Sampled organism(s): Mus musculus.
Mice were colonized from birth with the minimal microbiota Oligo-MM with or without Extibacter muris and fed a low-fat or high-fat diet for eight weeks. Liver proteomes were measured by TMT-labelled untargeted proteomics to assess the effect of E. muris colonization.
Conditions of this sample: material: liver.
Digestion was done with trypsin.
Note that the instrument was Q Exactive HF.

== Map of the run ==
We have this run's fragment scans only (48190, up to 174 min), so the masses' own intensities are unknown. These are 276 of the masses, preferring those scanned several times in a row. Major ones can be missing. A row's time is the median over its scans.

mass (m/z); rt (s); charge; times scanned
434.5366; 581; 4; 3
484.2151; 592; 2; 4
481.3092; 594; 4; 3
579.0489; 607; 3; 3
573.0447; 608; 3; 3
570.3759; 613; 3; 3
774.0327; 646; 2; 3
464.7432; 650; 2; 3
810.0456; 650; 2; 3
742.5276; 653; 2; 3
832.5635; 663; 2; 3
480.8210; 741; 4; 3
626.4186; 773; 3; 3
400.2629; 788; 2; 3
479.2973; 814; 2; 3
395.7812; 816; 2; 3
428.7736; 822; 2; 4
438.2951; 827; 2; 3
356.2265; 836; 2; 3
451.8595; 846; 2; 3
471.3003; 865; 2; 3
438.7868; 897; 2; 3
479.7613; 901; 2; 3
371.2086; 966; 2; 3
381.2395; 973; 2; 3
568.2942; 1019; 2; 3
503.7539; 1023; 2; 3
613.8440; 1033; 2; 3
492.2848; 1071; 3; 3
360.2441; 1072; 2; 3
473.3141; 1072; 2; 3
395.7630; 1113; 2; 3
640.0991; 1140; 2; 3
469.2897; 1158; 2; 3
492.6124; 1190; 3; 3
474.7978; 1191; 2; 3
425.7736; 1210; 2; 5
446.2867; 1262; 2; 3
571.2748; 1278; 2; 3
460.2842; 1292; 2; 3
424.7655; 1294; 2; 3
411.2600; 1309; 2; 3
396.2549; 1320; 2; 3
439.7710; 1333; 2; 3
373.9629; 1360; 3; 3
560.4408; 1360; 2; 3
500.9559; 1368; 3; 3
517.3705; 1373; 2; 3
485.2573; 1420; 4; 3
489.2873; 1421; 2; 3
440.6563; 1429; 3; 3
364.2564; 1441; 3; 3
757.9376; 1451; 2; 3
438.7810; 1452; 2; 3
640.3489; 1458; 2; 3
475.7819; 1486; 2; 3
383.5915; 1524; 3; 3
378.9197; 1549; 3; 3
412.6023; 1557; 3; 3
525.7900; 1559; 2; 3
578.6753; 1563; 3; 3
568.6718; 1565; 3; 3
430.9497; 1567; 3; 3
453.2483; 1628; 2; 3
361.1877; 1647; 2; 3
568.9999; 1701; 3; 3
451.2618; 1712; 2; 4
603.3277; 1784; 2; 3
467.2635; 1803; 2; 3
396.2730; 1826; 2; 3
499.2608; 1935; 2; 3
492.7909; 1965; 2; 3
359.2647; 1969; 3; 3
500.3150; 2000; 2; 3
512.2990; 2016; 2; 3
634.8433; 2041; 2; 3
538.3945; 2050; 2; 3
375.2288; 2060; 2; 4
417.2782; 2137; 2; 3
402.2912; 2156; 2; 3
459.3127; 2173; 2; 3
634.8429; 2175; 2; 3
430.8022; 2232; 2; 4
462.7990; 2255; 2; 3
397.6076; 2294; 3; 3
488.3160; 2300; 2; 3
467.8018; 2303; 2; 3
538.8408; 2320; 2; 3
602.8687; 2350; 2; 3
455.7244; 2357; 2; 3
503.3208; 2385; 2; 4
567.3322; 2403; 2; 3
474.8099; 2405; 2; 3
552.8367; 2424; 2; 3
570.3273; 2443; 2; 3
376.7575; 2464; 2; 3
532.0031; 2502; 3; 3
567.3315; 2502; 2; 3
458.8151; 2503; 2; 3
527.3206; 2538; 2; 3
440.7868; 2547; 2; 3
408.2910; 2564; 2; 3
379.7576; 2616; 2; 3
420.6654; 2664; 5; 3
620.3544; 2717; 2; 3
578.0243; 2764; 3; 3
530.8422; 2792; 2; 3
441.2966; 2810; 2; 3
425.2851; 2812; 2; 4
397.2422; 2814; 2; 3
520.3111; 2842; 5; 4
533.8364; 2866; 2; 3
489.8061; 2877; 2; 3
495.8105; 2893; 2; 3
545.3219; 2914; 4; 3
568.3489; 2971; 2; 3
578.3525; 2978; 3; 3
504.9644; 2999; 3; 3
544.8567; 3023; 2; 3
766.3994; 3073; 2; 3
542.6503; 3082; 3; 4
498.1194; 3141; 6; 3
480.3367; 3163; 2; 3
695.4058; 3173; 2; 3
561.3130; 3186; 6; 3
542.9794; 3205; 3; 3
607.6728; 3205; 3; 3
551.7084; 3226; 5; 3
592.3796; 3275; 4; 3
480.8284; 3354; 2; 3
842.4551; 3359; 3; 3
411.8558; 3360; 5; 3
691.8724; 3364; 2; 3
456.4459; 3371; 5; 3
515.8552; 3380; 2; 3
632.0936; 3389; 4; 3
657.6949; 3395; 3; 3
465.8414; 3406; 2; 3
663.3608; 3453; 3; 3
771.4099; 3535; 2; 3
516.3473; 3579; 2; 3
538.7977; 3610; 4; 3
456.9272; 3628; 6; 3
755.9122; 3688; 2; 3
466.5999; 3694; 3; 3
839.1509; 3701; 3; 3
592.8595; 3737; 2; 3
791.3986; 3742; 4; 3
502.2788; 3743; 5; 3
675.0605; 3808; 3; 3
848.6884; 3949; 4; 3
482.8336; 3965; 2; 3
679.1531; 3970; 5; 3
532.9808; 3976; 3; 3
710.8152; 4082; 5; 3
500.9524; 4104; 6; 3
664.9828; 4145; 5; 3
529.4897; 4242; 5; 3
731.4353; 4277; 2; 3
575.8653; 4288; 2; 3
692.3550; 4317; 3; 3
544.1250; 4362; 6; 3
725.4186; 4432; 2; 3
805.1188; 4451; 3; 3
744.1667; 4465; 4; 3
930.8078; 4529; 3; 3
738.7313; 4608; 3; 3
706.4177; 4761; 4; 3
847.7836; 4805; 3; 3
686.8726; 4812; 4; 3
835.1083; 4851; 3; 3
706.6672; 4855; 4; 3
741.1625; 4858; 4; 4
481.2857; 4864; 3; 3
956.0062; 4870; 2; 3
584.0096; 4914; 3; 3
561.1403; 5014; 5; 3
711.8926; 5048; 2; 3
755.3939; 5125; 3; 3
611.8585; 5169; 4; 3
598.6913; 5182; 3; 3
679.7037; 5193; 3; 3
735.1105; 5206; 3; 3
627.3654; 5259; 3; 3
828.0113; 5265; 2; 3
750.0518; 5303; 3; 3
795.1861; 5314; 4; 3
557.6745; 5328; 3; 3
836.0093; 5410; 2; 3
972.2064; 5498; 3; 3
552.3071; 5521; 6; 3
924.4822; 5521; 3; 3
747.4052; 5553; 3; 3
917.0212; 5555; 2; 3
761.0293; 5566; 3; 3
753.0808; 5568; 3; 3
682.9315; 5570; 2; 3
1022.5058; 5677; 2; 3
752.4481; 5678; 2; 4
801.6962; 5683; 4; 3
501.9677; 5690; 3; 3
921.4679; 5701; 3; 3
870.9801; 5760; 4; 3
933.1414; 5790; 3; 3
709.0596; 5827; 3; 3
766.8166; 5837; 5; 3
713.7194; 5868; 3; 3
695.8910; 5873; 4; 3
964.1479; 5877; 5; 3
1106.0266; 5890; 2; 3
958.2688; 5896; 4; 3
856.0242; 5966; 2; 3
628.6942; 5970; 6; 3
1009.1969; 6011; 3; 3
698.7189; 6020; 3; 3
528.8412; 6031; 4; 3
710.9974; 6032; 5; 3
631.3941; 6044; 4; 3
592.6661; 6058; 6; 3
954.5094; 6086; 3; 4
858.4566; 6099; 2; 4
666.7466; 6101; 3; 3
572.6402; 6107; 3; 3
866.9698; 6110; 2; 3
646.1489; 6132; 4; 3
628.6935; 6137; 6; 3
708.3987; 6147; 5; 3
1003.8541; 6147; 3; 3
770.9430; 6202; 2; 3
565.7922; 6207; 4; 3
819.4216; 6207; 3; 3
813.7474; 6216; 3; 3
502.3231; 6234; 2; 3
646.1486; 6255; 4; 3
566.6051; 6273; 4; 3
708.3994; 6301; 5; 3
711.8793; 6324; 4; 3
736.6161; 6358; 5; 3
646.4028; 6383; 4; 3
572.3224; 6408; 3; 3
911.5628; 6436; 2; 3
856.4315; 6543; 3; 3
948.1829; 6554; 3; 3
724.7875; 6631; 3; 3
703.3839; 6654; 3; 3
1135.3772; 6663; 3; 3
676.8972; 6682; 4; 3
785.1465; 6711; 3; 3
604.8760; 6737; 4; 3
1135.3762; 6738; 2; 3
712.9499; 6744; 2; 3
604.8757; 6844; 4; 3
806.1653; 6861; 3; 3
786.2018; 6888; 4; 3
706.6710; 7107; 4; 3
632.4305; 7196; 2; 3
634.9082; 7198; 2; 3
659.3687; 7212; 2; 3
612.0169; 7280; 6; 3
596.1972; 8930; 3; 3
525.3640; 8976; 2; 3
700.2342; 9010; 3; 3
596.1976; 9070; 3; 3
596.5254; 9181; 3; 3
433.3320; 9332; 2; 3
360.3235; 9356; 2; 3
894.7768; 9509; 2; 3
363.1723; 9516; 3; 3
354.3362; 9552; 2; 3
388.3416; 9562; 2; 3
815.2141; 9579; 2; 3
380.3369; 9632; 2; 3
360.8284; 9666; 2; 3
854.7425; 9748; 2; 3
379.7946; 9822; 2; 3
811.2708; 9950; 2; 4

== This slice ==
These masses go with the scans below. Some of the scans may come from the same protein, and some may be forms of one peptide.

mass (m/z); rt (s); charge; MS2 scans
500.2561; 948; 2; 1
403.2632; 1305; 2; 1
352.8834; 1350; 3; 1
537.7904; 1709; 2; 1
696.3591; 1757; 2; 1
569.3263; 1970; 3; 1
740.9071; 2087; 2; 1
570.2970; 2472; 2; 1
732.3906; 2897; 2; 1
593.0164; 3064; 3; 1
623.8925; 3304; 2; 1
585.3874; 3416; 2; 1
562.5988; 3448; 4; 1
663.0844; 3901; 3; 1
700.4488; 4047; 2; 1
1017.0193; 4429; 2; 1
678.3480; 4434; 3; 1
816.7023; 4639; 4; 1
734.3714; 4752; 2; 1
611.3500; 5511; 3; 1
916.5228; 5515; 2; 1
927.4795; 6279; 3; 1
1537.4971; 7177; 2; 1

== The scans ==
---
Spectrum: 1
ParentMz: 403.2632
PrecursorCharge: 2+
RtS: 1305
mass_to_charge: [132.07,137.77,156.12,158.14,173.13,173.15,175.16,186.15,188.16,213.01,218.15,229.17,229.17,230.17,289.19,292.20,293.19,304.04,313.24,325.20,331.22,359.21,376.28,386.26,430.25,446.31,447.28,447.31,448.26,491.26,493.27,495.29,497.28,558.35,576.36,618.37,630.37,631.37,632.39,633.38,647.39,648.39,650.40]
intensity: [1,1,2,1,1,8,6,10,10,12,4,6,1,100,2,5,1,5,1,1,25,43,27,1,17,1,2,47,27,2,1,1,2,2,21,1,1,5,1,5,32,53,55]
Assignments: none made
Candidate sequences: none found

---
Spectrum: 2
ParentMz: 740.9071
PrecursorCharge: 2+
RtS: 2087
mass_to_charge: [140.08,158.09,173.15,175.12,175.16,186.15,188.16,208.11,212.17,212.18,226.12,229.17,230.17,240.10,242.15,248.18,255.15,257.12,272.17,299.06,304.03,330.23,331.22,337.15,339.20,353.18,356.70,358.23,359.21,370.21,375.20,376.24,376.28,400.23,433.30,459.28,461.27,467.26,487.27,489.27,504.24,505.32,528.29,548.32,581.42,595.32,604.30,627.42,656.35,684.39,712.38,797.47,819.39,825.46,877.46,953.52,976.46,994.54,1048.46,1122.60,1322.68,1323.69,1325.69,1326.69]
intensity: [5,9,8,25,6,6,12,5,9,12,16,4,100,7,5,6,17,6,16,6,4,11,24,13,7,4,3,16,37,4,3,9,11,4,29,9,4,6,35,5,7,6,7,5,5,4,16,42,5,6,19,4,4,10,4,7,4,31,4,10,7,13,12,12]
Assignments:
  175.12 y1 +R
  272.17 y2 +P
  400.23 y3 +Q
  528.29 y4 +Q
  656.35 y5 +Q
  994.54 y8 +PQL
  1122.60 y9 +Q
  359.21 b1 +[+229.1629]-E
  487.27 b2 +Q
  712.38 b4 +PQ
  825.46 b5 +L
  953.52 b6 +Q
  158.09 y1-NH3
  255.15 y2-NH3
  331.22 a1
  459.28 a2
  684.39 a4
  797.47 a5
  339.20 internal PQL
  370.21 internal QLQ
  467.26 internal QPQL
  595.32 internal PQLQQ
  230.17 intact tag
Candidate sequences:
- [+229.1629]-EQPQLQQQPR | 0.99
Protein: Hydroxysteroid dehydrogenase-like protein 2 (Hsdl2, Q2TPA8)

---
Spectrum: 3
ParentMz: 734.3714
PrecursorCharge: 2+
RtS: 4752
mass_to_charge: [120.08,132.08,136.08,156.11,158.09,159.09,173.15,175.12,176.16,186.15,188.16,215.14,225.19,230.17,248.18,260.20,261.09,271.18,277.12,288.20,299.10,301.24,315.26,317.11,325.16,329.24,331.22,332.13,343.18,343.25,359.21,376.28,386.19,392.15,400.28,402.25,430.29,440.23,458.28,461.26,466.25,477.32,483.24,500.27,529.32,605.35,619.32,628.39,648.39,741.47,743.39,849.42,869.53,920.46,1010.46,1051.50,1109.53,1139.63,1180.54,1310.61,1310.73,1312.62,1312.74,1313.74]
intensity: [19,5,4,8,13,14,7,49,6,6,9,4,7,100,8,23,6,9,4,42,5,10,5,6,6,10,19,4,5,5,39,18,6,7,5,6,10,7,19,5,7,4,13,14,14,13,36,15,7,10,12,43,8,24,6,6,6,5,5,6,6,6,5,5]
Assignments:
  175.12 y1 +R
  288.20 y2 +I
  619.32 y5 +AME
  1010.46 y8 +FED
  1109.53 y9 +V
  359.21 b1 +[+229.1629]-E
  458.28 b2 +V
  605.35 b3 +F
  849.42 b5 +ED
  920.46 b6 +A
  1051.50 b7 +M
  1180.54 b8 +E
  158.09 y1-NH3
  271.18 y2-NH3
  331.22 a1
  430.29 a2
  261.09 internal ME
  277.12 internal FE
  332.13 internal AME
  392.15 internal FED
  120.08 immonium F
  230.17 intact tag
Candidate sequences:
- [+229.1629]-EVFEDAMEIR | 0.99
Protein: Nucleolin (Ncl, P09405)

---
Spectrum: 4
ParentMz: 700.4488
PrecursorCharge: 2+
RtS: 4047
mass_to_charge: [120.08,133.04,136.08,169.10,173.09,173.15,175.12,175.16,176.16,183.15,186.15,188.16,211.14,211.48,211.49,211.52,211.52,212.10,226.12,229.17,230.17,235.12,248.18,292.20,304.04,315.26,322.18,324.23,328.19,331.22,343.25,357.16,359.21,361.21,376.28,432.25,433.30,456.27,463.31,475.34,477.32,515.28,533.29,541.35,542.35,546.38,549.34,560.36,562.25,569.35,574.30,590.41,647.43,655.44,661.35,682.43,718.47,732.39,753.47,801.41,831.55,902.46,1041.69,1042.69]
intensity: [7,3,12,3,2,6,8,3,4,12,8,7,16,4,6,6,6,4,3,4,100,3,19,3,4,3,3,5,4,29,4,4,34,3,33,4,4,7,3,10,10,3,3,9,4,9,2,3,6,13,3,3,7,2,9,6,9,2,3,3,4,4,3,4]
Assignments:
  376.28 y1 +K[+229.1629]
  475.34 y2 +V
  546.38 y3 +A
  647.43 y4 +T
  718.47 y5 +A
  831.55 y6 +I
  1041.69 y8 +PL
  359.21 b1 +[+229.1629]-E
  456.27 b2 +P
  569.35 b3 +L
  682.43 b4 +I
  753.47 b5 +A
  331.22 a1
  541.35 a3
  324.23 internal PLI
  230.17 intact tag
Candidate sequences:
- [+229.1629]-EPLIATAVK[+229.1629] | 0.99
Protein: Peroxisomal membrane protein PEX14 (Pex14, Q9R0A0)

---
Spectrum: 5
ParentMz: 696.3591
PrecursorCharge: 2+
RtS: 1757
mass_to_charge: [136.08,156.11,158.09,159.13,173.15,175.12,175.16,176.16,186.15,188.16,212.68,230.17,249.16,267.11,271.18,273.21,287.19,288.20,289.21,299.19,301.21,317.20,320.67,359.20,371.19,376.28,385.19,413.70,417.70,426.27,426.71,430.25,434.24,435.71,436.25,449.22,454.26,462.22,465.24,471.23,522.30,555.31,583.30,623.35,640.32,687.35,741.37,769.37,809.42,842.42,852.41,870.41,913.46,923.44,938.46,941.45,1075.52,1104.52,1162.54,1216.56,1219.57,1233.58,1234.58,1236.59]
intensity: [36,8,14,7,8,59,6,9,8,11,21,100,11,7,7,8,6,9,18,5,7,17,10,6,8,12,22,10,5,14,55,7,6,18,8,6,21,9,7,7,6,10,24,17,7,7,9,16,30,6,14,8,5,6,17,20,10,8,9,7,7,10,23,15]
Assignments:
  175.12 y1 +R
  288.20 y2 +I
  522.30 y4 +AY
  623.35 y5 +T
  809.42 y7 +GE
  938.46 y8 +E
  1075.52 y9 +H
  317.20 b1 +[+229.1629]-S
  454.26 b2 +H
  583.30 b3 +E
  640.32 b4 +G
  769.37 b5 +E
  385.19 b5++
  870.41 b6 +T
  435.71 b6++
  941.45 b7 +A
  471.23 b7++
  1104.52 b8 +Y
  158.09 y1-NH3
  271.18 y2-NH3
  434.24 y3-NH3
  436.25 b2-H2O
  852.41 b6-H2O
  426.71 b6-H2O++
  923.44 b7-H2O
  462.22 b7-H2O++
  289.21 a1
  426.27 a2
  555.31 a3
  741.37 a5
  842.42 a6
  913.46 a7
  687.35 parent-H2O++
  267.11 internal HE
  136.08 immonium Y
  230.17 intact tag
Candidate sequences:
- [+229.1629]-SHEGETAYIR | 0.99
Protein: Serine/arginine-rich splicing factor 1 (Srsf1, Q6PDM2)

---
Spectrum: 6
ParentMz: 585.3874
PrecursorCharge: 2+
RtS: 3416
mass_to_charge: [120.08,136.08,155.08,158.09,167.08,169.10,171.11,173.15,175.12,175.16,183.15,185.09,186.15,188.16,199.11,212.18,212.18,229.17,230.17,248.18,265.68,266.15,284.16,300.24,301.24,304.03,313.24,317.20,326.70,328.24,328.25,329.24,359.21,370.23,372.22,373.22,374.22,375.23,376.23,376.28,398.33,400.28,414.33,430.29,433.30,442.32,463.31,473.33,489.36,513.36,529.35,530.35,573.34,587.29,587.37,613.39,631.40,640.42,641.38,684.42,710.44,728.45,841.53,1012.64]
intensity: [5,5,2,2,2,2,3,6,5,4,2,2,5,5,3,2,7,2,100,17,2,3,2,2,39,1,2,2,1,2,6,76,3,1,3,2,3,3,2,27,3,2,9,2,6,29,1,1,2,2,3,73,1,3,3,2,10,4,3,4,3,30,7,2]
Assignments:
  376.28 y1 +K[+229.1629]
  433.30 y2 +G
  530.35 y3 +P
  631.40 y4 +T
  728.45 y5 +P
  841.53 y6 +I
  329.24 b1 +[+229.1629]-V
  442.32 b2 +I
  640.42 b4 +PT
  613.39 y4-H2O
  710.44 y5-H2O
  301.24 a1
  414.33 a2
  155.08 internal PG
  171.11 internal PT-CO
  199.11 internal PT
  230.17 intact tag
Candidate sequences:
- [+229.1629]-VIPTPGK[+229.1629] | 0.99
Protein: Nucleolin (Ncl, P09405) (or a close relative)

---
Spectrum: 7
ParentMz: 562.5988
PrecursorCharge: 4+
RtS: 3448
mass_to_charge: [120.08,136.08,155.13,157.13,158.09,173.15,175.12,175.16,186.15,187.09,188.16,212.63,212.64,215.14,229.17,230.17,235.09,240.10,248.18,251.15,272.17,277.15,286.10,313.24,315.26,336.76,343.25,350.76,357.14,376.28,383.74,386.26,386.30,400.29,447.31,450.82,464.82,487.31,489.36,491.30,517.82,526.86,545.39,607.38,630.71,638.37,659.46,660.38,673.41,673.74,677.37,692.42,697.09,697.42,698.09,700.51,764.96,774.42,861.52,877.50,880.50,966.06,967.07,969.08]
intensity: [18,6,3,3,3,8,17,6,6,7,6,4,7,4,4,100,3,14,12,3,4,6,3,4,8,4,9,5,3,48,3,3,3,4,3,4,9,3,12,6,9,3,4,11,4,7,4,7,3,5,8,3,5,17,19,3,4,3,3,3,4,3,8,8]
Assignments:
  376.28 y1 +K[+229.1629]
  677.37 y4 +DGE
  517.82 y5++ +K[+229.1629]
  660.38 y8++ +GLD
  343.25 b1 +[+229.1629]-L
  700.51 b2 +K[+229.1629]
  350.76 b2++
  400.29 b3++ +V
  464.82 b4++ +E
  607.38 b7++ +GLD
  487.31 y2-H2O
  315.26 a1
  230.17 intact tag
Candidate sequences:
- [+229.1629]-LK[+229.1629]VEGLDK[+229.1629]DGEK[+229.1629] | 0.99
Protein: Alpha-2-macroglobulin receptor-associated protein (Lrpap1, P55302)

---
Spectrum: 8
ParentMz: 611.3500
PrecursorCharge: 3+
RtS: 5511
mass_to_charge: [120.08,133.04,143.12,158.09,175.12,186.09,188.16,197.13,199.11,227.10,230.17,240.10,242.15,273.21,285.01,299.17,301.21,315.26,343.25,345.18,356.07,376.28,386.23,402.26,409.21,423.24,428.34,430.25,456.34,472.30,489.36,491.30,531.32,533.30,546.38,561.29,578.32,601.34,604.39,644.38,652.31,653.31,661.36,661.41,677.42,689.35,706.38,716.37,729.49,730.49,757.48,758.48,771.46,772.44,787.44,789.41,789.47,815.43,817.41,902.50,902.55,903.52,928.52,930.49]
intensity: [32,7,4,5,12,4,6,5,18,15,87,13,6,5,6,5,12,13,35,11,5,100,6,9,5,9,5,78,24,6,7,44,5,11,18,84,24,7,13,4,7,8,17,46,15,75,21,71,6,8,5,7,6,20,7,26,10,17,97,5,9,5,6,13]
Assignments:
  376.28 y1 +K[+229.1629]
  491.30 y2 +D
  604.39 y3 +L
  661.41 y4 +G
  789.47 y5 +Q
  902.55 y6 +L
  301.21 b1 +[+229.1629]-A
  430.25 b2 +E
  561.29 b3 +M
  689.35 b4 +Q
  817.41 b5 +Q
  930.49 b6 +I
  644.38 y4-NH3
  771.46 y5-H2O
  772.44 y5-NH3
  386.23 y5-H2O++
  273.21 a1
  402.26 a2
  533.30 a3
  661.36 a4
  789.41 a5
  902.50 a6
  158.09 internal QG-CO
  186.09 internal QG
  242.15 internal QI
  299.17 internal LQG
  230.17 intact tag
Candidate sequences:
- [+229.1629]-AEMQQILQGLDK[+229.1629] | 0.99
Protein: Argininosuccinate lyase (Asl, Q91YI0)

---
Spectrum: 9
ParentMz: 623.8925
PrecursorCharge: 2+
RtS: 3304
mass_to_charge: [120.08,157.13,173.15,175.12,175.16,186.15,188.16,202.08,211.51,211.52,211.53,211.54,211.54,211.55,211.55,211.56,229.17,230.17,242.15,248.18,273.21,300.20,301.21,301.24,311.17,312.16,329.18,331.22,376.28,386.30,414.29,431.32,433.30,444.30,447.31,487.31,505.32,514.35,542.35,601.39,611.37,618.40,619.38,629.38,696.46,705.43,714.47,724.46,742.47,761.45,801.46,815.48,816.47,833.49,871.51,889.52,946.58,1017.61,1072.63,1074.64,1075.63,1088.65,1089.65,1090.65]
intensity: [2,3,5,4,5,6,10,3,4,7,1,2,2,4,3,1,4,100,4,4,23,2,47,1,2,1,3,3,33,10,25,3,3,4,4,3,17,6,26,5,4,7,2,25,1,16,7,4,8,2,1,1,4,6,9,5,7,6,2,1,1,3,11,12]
Assignments:
  376.28 y1 +K[+229.1629]
  505.32 y2 +E
  618.40 y3 +I
  705.43 y4 +S
  833.49 y5 +Q
  946.58 y6 +L
  301.21 b1 +[+229.1629]-A
  414.29 b2 +L
  542.35 b3 +Q
  629.38 b4 +S
  742.47 b5 +I
  871.51 b6 +E
  487.31 y2-H2O
  815.48 y5-H2O
  816.47 y5-NH3
  611.37 b4-H2O
  724.46 b5-H2O
  273.21 a1
  386.30 a2
  514.35 a3
  601.39 a4
  714.47 a5
  242.15 internal LQ
  311.17 internal LQS-H2O
  329.18 internal LQS
  230.17 intact tag
Candidate sequences:
- [+229.1629]-ALQSIEK[+229.1629] | 0.99
Protein: Transmembrane protein 205 (Tmem205, Q91XE8)

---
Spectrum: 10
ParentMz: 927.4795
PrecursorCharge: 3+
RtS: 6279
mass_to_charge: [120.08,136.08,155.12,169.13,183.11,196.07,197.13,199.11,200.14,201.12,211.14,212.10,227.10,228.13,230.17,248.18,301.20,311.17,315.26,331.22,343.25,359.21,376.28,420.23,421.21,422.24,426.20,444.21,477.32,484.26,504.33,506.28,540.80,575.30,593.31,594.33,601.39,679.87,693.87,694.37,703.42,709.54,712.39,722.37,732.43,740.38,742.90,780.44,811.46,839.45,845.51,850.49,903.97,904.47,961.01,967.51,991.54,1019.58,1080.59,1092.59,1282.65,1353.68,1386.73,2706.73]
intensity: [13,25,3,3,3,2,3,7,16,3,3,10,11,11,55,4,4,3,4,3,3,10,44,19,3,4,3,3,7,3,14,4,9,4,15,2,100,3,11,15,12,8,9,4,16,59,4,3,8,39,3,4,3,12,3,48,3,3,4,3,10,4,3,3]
Assignments:
  376.28 y1 +K[+229.1629]
  504.33 y2 +Q
  601.39 y3 +P
  301.20 y3++
  732.43 y4 +M
  845.51 y5 +L
  1019.58 y7 +SS
  359.21 b1 +[+229.1629]-E
  506.28 b2 +F
  593.31 b3 +S
  740.38 b4 +F
  839.45 b5 +V
  967.51 b6 +Q
  1080.59 b7 +L
  1282.65 b9 +SD
  1353.68 b10 +A
  575.30 b3-H2O
  722.37 b4-H2O
  331.22 a1
  712.39 a4
  811.46 a5
  183.11 internal LS-H2O
  200.14 internal VQ-CO
  201.12 internal LS
  228.13 internal VQ
  444.21 internal QLSD
  120.08 immonium F
  136.08 immonium Y
  230.17 intact tag
Candidate sequences:
- [+229.1629]-EFSFVQLSDAYSTGSSLMPQK[+229.1629] | 0.99
Protein: Argininosuccinate lyase (Asl, Q91YI0)

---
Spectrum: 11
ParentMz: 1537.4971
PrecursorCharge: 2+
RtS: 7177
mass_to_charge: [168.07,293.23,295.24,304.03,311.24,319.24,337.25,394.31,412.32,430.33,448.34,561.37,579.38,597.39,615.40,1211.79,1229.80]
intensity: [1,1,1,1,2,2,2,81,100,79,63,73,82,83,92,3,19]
Assignments: none made
Candidate sequences: unknown

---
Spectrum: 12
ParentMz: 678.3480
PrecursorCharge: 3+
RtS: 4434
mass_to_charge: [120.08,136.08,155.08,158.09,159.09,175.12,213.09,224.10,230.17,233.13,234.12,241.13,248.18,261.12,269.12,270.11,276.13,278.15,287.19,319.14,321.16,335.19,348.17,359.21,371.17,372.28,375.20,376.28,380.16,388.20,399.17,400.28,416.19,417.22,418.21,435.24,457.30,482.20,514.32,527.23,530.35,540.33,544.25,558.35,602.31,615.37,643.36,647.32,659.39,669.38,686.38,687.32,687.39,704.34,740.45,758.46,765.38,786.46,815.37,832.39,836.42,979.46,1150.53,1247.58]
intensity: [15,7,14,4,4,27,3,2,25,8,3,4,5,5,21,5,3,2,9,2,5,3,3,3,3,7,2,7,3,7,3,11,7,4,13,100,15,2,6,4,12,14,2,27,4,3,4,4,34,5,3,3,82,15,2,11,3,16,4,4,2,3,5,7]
Assignments:
  175.12 y1 +R
  435.24 y3 +PY
  647.32 y5 +PD
  704.34 y6 +G
  832.39 y7 +Q
  979.46 y8 +F
  1150.53 y10 +GN
  1247.58 y11 +P
  287.19 b1 +[+229.1629]-G
  400.28 b2 +L
  457.30 b3 +G
  558.35 b4 +T
  687.39 b5 +E
  786.46 b6 +V
  158.09 y1-NH3
  321.16 y2-NH3
  417.22 y3-H2O
  418.21 y3-NH3
  687.32 y6-NH3
  815.37 y7-NH3
  540.33 b4-H2O
  669.38 b5-H2O
  372.28 a2
  530.35 a4
  659.39 a5
  758.46 a6
  155.08 internal PG
  213.09 internal PD
  233.13 internal PY-CO
  261.12 internal PY
  269.12 internal PGN
  270.11 internal GPD
  276.13 internal FQ
  319.14 internal GNF
  416.19 internal PGNF
  544.25 internal PGNFQ
  120.08 immonium F
  136.08 immonium Y
  230.17 intact tag
Candidate sequences:
- [+229.1629]-GLGTEVPGNFQGPDPYR | 0.99
Protein: Transmembrane protein 205 (Tmem205, Q91XE8)

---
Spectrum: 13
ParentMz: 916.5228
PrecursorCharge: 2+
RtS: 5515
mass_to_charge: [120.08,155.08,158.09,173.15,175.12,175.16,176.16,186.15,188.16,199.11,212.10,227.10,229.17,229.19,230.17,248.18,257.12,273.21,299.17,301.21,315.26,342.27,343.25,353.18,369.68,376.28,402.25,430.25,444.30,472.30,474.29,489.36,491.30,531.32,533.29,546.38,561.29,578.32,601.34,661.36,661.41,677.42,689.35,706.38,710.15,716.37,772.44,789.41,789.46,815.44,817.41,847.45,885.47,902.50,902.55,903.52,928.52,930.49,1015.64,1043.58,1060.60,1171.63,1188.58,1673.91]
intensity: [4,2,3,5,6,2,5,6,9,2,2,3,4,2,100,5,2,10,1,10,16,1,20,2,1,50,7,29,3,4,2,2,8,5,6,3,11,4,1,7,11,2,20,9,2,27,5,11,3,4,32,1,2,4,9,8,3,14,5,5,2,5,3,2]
The same neutral mass as scan 8, at another charge and at about the same time. Recurring here: that scan's b4, b5, b6, y1, y2, y4, y5 and y6.
Assignments:
  376.28 y1 +K[+229.1629]
  491.30 y2 +D
  661.41 y4 +GL
  789.46 y5 +Q
  902.55 y6 +L
  1015.64 y7 +I
  301.21 b1 +[+229.1629]-A
  430.25 b2 +E
  561.29 b3 +M
  689.35 b4 +Q
  817.41 b5 +Q
  930.49 b6 +I
  1043.58 b7 +L
  1171.63 b8 +Q
  772.44 y5-NH3
  273.21 a1
  402.25 a2
  533.29 a3
  661.36 a4
  789.41 a5
  902.50 a6
  257.12 internal QQ
  299.17 internal LQG
  230.17 intact tag
Candidate sequences:
- [+229.1629]-AEMQQILQGLDK[+229.1629] | 0.99
Protein: Argininosuccinate lyase (Asl, Q91YI0)

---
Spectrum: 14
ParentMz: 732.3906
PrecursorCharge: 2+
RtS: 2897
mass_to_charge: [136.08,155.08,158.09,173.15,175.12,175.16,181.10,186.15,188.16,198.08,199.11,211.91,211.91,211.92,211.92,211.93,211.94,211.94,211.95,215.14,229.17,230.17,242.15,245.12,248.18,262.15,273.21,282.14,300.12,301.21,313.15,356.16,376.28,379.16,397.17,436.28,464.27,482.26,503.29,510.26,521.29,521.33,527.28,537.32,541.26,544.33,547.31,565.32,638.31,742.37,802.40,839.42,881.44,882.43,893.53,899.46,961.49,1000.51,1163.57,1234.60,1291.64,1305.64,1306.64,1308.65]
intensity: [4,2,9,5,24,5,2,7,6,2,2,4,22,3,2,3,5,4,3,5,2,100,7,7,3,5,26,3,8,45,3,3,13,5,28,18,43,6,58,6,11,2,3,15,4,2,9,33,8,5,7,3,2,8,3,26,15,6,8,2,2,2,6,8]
Assignments:
  175.12 y1 +R
  262.15 y2 +S
  503.29 y4 +LQ
  802.40 y7 +PSD
  899.46 y8 +P
  1000.51 y9 +T
  1163.57 y10 +Y
  301.21 b1 +[+229.1629]-A
  464.27 b2 +Y
  565.32 b3 +T
  961.49 b7
  158.09 y1-NH3
  245.12 y2-NH3
  881.44 y8-H2O
  882.43 y8-NH3
  547.31 b3-H2O
  273.21 a1
  436.28 a2
  537.32 a3
  181.10 internal TP-H2O
  199.11 internal TP
  242.15 internal LQ
  282.14 internal PPS
  300.12 internal PSD
  397.17 internal PPSD
  510.26 internal PPSDL
  541.26 internal PSDLQ
  638.31 internal PPSDLQ
  136.08 immonium Y
  230.17 intact tag
Candidate sequences:
- [+229.1629]-AYTPPSDLQSR | 0.99
Protein: Large ribosomal subunit protein mL50 (Mrpl50, Q8VDT9)

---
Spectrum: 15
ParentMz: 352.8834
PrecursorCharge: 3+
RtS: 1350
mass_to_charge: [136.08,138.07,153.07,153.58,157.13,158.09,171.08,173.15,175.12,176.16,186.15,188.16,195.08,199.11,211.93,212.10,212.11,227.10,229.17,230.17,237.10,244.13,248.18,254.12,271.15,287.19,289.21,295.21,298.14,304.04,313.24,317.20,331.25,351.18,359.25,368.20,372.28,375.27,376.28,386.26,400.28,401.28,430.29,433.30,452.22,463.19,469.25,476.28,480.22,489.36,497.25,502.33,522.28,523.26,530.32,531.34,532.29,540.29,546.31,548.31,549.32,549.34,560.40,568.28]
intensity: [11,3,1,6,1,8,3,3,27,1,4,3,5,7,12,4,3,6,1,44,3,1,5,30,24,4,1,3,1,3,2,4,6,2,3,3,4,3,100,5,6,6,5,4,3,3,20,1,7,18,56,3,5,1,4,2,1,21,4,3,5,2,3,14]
Assignments:
  376.28 y1 +K[+229.1629]
  489.36 y2 +L
  560.40 y3 +A
  271.15 b2 +NR
  368.20 b3 +P
  497.25 b4 +E
  568.28 b5 +A
  359.25 y1-NH3
  254.12 b2-NH3
  351.18 b3-NH3
  480.22 b4-NH3
  469.25 a4
  540.29 a5
  199.11 internal PE-CO
  227.10 internal PE
  298.14 internal PEA
  230.17 intact tag
Candidate sequences:
- NRPEALK[+229.1629] | 0.98
Protein: Methionine-R-sulfoxide reductase B1 (Msrb1, Q9JLC3)

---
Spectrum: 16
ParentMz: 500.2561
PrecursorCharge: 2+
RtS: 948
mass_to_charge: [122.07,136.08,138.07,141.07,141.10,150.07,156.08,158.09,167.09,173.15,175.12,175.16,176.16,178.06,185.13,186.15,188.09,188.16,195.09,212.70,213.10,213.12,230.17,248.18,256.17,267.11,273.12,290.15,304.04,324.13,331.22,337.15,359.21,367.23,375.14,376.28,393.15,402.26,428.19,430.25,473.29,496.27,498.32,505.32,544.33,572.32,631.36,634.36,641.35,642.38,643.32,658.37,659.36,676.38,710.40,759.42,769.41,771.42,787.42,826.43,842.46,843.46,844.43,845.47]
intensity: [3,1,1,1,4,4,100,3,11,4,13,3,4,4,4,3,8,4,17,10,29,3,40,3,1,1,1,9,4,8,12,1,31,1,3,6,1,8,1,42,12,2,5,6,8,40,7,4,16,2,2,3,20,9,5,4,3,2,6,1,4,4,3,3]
Assignments:
  156.08 y1 +H
  213.10 y2 +G
  428.19 y4 +SQ
  359.21 b1 +[+229.1629]-E
  430.25 b2 +A
  572.32 b4 +AA
  659.36 b5 +S
  787.42 b6 +Q
  844.43 b7 +G
  138.07 y1-H2O
  195.09 y2-H2O
  324.13 y3-NH3
  641.35 b5-H2O
  769.41 b6-H2O
  826.43 b7-H2O
  331.22 a1
  402.26 a2
  473.29 a3
  544.33 a4
  631.36 a5
  759.42 a6
  273.12 internal SQG
  230.17 intact tag
Candidate sequences:
- [+229.1629]-EAAASQGH | 0.99
Protein: Methionine-R-sulfoxide reductase B1 (Msrb1, Q9JLC3)

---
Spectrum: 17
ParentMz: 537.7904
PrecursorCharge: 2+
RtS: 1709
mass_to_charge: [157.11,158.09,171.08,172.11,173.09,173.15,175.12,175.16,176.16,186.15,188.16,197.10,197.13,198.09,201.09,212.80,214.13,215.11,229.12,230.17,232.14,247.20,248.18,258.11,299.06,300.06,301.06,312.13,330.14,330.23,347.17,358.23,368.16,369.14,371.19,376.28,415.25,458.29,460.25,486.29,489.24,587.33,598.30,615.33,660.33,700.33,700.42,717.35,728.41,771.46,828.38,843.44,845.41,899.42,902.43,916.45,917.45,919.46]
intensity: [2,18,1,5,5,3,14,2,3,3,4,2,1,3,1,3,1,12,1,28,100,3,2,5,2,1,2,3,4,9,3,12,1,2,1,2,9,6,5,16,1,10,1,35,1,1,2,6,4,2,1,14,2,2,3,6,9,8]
Assignments:
  175.12 y1 +R
  232.14 y2 +G
  347.17 y3 +D
  460.25 y4 +I
  660.33 y6 +AE
  717.35 y7 +G
  358.23 b1 +[+229.1629]-Q
  415.25 b2 +G
  486.29 b3 +A
  615.33 b4 +E
  728.41 b5 +I
  843.44 b6 +D
  157.11 y1-H2O
  158.09 y1-NH3
  214.13 y2-H2O
  215.11 y2-NH3
  330.14 y3-NH3
  700.33 y7-NH3
  598.30 b4-NH3
  330.23 a1
  458.29 a3
  587.33 a4
  700.42 a5
  173.09 internal AE-CO
  201.09 internal AE
  229.12 internal ID
  258.11 internal GAE
  371.19 internal GAEI
  230.17 intact tag
Candidate sequences:
- [+229.1629]-QGAEIDGR | 0.99
Protein: Nucleolin (Ncl, P09405)

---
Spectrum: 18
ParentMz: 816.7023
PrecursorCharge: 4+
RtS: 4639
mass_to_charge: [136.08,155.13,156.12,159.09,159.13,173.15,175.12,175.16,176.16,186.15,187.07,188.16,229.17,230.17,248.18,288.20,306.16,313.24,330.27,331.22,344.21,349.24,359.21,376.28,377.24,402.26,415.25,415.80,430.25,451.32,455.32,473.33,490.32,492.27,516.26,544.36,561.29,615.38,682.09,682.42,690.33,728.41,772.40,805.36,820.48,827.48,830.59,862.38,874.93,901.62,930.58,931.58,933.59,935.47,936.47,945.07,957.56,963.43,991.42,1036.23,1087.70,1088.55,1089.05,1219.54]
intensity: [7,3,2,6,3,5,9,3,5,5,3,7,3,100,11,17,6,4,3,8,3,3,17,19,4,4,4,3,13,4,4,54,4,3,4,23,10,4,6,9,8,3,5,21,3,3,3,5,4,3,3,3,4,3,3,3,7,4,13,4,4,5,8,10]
Assignments:
  376.28 y1 +K[+229.1629]
  473.33 y2 +P
  830.59 y3 +K[+229.1629]
  415.80 y3++
  901.62 y4 +A
  451.32 y4++
  1087.70 y5 +W
  544.36 y5++
  682.09 y12+++
  359.21 b1 +[+229.1629]-E
  430.25 b2 +A
  561.29 b3 +M
  690.33 b4 +E
  805.36 b5 +D
  862.38 b6 +G
  991.42 b7 +E
  1219.54 b9 +ID
  1088.55 b16++
  455.32 y2-H2O
  331.22 a1
  402.26 a2
  963.43 a7
  187.07 internal GE
  615.38 internal WAK[+229.1629]
  159.09 immonium W
  230.17 intact tag
  682.42 y12+++ isotope
  1089.05 b16++ isotope
Candidate sequences:
- [+229.1629]-EAMEDGEIDGNK[+229.1629]VTLDWAK[+229.1629]PK[+229.1629] via the M+1 peak | 0.90
Protein: Nucleolin (Ncl, P09405)

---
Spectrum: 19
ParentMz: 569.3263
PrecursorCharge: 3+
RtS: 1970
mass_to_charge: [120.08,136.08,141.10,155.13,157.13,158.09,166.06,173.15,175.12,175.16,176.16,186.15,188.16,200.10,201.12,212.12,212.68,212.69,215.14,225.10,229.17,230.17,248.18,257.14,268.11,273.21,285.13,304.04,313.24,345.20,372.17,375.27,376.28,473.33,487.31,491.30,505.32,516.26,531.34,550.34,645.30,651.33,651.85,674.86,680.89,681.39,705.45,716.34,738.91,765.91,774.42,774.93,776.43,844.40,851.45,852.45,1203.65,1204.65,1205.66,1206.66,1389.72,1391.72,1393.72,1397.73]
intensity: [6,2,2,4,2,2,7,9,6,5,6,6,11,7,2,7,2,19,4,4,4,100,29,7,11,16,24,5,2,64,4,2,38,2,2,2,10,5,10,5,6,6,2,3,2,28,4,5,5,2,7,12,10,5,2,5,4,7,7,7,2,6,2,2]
Assignments:
  376.28 y1 +K[+229.1629]
  505.32 y2 +E
  531.34 y5++ +AQK[+229.1629]
  681.39 y8++ +GNE
  345.20 b1 +[+229.1629]-N[+0.9840]
  516.26 b3 +GN
  645.30 b4 +E
  716.34 b5 +A
  844.40 b6 +Q
  487.31 y2-H2O
  230.17 intact tag
Candidate sequences:
- [+229.1629]-N[+0.9840]GNEAQK[+229.1629]EK[+229.1629] | 0.99
Protein: Isovaleryl-CoA dehydrogenase, mitochondrial (Ivd, Q9JHI5)

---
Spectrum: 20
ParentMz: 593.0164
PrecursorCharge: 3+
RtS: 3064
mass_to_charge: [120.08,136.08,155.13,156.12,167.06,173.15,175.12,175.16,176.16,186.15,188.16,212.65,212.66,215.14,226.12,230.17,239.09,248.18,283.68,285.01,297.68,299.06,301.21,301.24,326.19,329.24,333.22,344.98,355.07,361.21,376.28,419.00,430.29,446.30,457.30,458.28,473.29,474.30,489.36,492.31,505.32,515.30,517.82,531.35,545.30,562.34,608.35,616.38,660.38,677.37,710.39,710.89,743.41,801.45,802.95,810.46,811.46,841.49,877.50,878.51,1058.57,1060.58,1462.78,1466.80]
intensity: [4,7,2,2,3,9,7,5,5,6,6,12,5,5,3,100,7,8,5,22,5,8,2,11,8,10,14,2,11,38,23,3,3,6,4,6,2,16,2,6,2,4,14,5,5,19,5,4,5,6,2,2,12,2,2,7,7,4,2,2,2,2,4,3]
Compared with scan 7, the neutral mass is about 470.34 Da lighter. The peaks in common include scan 7's y1, y4, y5++ and y8++.
Assignments:
  376.28 y1 +K[+229.1629]
  505.32 y2 +E
  562.34 y3 +G
  677.37 y4 +D
  517.82 y5++ +K[+229.1629]
  660.38 y8++ +GLD
  329.24 b1 +[+229.1629]-V
  458.28 b2 +E
  515.30 b3 +G
  743.41 b5 +LD
  608.35 b7++ +K[+229.1629]D
  301.24 a1
  430.29 a2
  230.17 intact tag
Candidate sequences:
- [+229.1629]-VEGLDK[+229.1629]DGEK[+229.1629] | 0.99
Protein: Alpha-2-macroglobulin receptor-associated protein (Lrpap1, P55302)

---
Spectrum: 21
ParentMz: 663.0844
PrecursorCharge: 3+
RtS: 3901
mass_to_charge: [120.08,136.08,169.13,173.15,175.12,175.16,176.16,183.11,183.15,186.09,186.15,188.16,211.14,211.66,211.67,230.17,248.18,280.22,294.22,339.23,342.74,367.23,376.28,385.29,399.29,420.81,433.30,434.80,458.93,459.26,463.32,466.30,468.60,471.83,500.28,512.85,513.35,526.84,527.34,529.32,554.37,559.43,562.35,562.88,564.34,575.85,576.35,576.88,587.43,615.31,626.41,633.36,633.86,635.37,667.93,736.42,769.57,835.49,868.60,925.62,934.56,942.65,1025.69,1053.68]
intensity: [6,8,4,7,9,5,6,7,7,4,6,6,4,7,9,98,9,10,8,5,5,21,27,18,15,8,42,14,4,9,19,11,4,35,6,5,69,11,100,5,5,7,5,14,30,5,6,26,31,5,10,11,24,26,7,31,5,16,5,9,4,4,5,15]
Assignments:
  376.28 y1 +K[+229.1629]
  433.30 y2 +G
  564.34 y3 +M
  635.37 y4 +A
  736.42 y5 +T
  835.49 y6 +V
  934.56 y7 +V
  587.43 b1 +[+229.1629]-K[+229.1629]
  294.22 b1++
  342.74 b2++ +P
  399.29 b3++ +I
  868.60 b4 +A
  434.80 b4++
  925.62 b5 +G
  463.32 b5++
  1053.68 b6 +Q
  527.34 b6++
  576.88 b7++ +V
  626.41 b8++ +V
  459.26 y7-NH3++
  667.93 b9-H2O++
  559.43 a1
  769.57 a3
  1025.69 a6
  183.15 internal PI-CO
  186.09 internal GQ
  211.14 internal PI
  230.17 intact tag
Candidate sequences:
- [+229.1629]-K[+229.1629]PIAGQVVTAMGK[+229.1629] | 0.99
Protein: Paxillin (Pxn, Q8VI36)

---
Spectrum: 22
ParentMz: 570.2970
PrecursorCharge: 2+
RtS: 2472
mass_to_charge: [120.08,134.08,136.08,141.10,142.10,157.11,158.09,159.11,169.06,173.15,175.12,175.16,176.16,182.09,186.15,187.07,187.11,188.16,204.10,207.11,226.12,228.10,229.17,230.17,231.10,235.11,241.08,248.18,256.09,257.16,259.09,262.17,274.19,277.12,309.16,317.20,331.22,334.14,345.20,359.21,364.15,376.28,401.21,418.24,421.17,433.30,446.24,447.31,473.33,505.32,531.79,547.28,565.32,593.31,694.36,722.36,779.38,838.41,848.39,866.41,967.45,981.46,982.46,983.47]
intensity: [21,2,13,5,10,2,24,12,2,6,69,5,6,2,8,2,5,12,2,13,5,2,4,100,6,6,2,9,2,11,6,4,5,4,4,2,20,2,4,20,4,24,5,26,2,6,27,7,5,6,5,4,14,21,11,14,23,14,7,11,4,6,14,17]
Assignments:
  175.12 y1 +R
  274.19 y2 +V
  418.24 y4 +GS
  547.28 y5 +E
  694.36 y6 +F
  359.21 b1 +[+229.1629]-E
  446.24 b2 +S
  593.31 b3 +F
  722.36 b4 +E
  779.38 b5 +G
  866.41 b6 +S
  157.11 y1-H2O
  158.09 y1-NH3
  257.16 y2-NH3
  401.21 y4-NH3
  848.39 b6-H2O
  331.22 a1
  565.32 a3
  838.41 a6
  159.11 internal SV-CO
  169.06 internal EG-H2O
  187.07 internal EG
  187.11 internal SV
  207.11 internal SF-CO
  235.11 internal SF
  277.12 internal FE
  334.14 internal FEG
  364.15 internal SFE
  421.17 internal SFEG
  120.08 immonium F
  230.17 intact tag
Candidate sequences:
- [+229.1629]-ESFEGSVR | 0.99
Protein: Nucleolin (Ncl, P09405)

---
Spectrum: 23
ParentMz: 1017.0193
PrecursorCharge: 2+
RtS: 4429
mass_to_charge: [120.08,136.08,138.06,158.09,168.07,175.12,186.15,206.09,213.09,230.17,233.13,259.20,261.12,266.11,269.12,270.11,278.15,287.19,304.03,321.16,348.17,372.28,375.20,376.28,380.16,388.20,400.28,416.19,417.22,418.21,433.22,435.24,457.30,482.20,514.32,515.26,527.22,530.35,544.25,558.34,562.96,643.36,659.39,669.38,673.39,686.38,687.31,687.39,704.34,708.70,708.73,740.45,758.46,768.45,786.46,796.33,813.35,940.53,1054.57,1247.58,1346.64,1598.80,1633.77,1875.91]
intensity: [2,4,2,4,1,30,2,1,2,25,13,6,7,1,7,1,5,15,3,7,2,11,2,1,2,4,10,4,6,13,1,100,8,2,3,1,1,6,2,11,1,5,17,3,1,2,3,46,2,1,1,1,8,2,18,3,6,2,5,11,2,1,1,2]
The same neutral mass as scan 12, in a different charge state and at about the same time. Shared peaks include that scan's b3, b4, b5, b6, y1, y3, y6 and y11.
Assignments:
  175.12 y1 +R
  435.24 y3 +PY
  704.34 y6 +GPD
  1247.58 y11
  1346.64 y12 +V
  1633.77 y15 +GTE
  287.19 b1 +[+229.1629]-G
  400.28 b2 +L
  457.30 b3 +G
  558.34 b4 +T
  687.39 b5 +E
  786.46 b6 +V
  940.53 b8 +PG
  1054.57 b9 +N
  1598.80 b14
  158.09 y1-NH3
  321.16 y2-NH3
  417.22 y3-H2O
  418.21 y3-NH3
  687.31 y6-NH3
  669.38 b5-H2O
  768.45 b6-H2O
  259.20 a1
  372.28 a2
  530.35 a4
  659.39 a5
  758.46 a6
  213.09 internal PD
  233.13 internal PY-CO
  261.12 internal PY
  269.12 internal PGN
  270.11 internal GPD
  416.19 internal PGNF
  544.25 internal PGNFQ
  120.08 immonium F
  136.08 immonium Y
  230.17 intact tag
Candidate sequences:
- [+229.1629]-GLGTEVPGNFQGPDPYR | 0.99
Protein: Transmembrane protein 205 (Tmem205, Q91XE8)

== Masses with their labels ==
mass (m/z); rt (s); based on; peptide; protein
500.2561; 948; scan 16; [+229.1629]-EAAASQGH; Msrb1
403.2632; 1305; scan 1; unknown; -
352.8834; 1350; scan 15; NRPEALK[+229.1629]; Msrb1
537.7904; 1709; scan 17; [+229.1629]-QGAEIDGR; Ncl
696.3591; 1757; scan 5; [+229.1629]-SHEGETAYIR; Srsf1
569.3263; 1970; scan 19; [+229.1629]-N[+0.9840]GNEAQK[+229.1629]EK[+229.1629]; Ivd
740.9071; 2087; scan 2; [+229.1629]-EQPQLQQQPR; Hsdl2
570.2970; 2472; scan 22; [+229.1629]-ESFEGSVR; Ncl
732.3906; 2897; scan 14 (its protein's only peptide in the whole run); [+229.1629]-AYTPPSDLQSR; Mrpl50 (rests on one peptide)
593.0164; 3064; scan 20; [+229.1629]-VEGLDK[+229.1629]DGEK[+229.1629]; Lrpap1
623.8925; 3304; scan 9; [+229.1629]-ALQSIEK[+229.1629]; Tmem205
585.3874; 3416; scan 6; [+229.1629]-VIPTPGK[+229.1629]; Ncl (or a close relative)
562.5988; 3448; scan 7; [+229.1629]-LK[+229.1629]VEGLDK[+229.1629]DGEK[+229.1629]; Lrpap1
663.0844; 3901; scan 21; [+229.1629]-K[+229.1629]PIAGQVVTAMGK[+229.1629]; Pxn
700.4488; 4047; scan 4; [+229.1629]-EPLIATAVK[+229.1629]; Pex14
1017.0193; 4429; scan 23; [+229.1629]-GLGTEVPGNFQGPDPYR; Tmem205
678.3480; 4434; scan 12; [+229.1629]-GLGTEVPGNFQGPDPYR; Tmem205
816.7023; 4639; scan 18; [+229.1629]-EAMEDGEIDGNK[+229.1629]VTLDWAK[+229.1629]PK[+229.1629] via the M+1 peak; Ncl
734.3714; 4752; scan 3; [+229.1629]-EVFEDAMEIR; Ncl
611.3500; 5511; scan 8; [+229.1629]-AEMQQILQGLDK[+229.1629]; Asl
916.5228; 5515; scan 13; [+229.1629]-AEMQQILQGLDK[+229.1629]; Asl
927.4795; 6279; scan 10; [+229.1629]-EFSFVQLSDAYSTGSSLMPQK[+229.1629]; Asl
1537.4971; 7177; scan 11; unknown; -

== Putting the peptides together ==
- Scans 3, 6, 17, 18 and 22: 5 peptides of Nucleolin (Ncl, P09405). These scans cover residues 103-109, 413-422, 452-459, 587-594 and 625-645 of its 707 residues. 1 of the peptides could also come from a close relative.
- Scans 7 and 20: 2 peptides of Alpha-2-macroglobulin receptor-associated protein (Lrpap1, P55302). These scans cover residues 99-110 of its 360 residues.
- Scans 8, 10 and 13: 2 peptides of Argininosuccinate lyase (Asl, Q91YI0). These scans cover residues 58-69 and 267-287 of its 464 residues.
- Scans 9, 12 and 23: 2 peptides of Transmembrane protein 205 (Tmem205, Q91XE8). These scans cover residues 116-122 and 125-141 of its 189 residues.
- Scans 15 and 16: 2 peptides of Methionine-R-sulfoxide reductase B1 (Msrb1, Q9JLC3). These scans cover residues 62-68 and 109-116 of its 116 residues.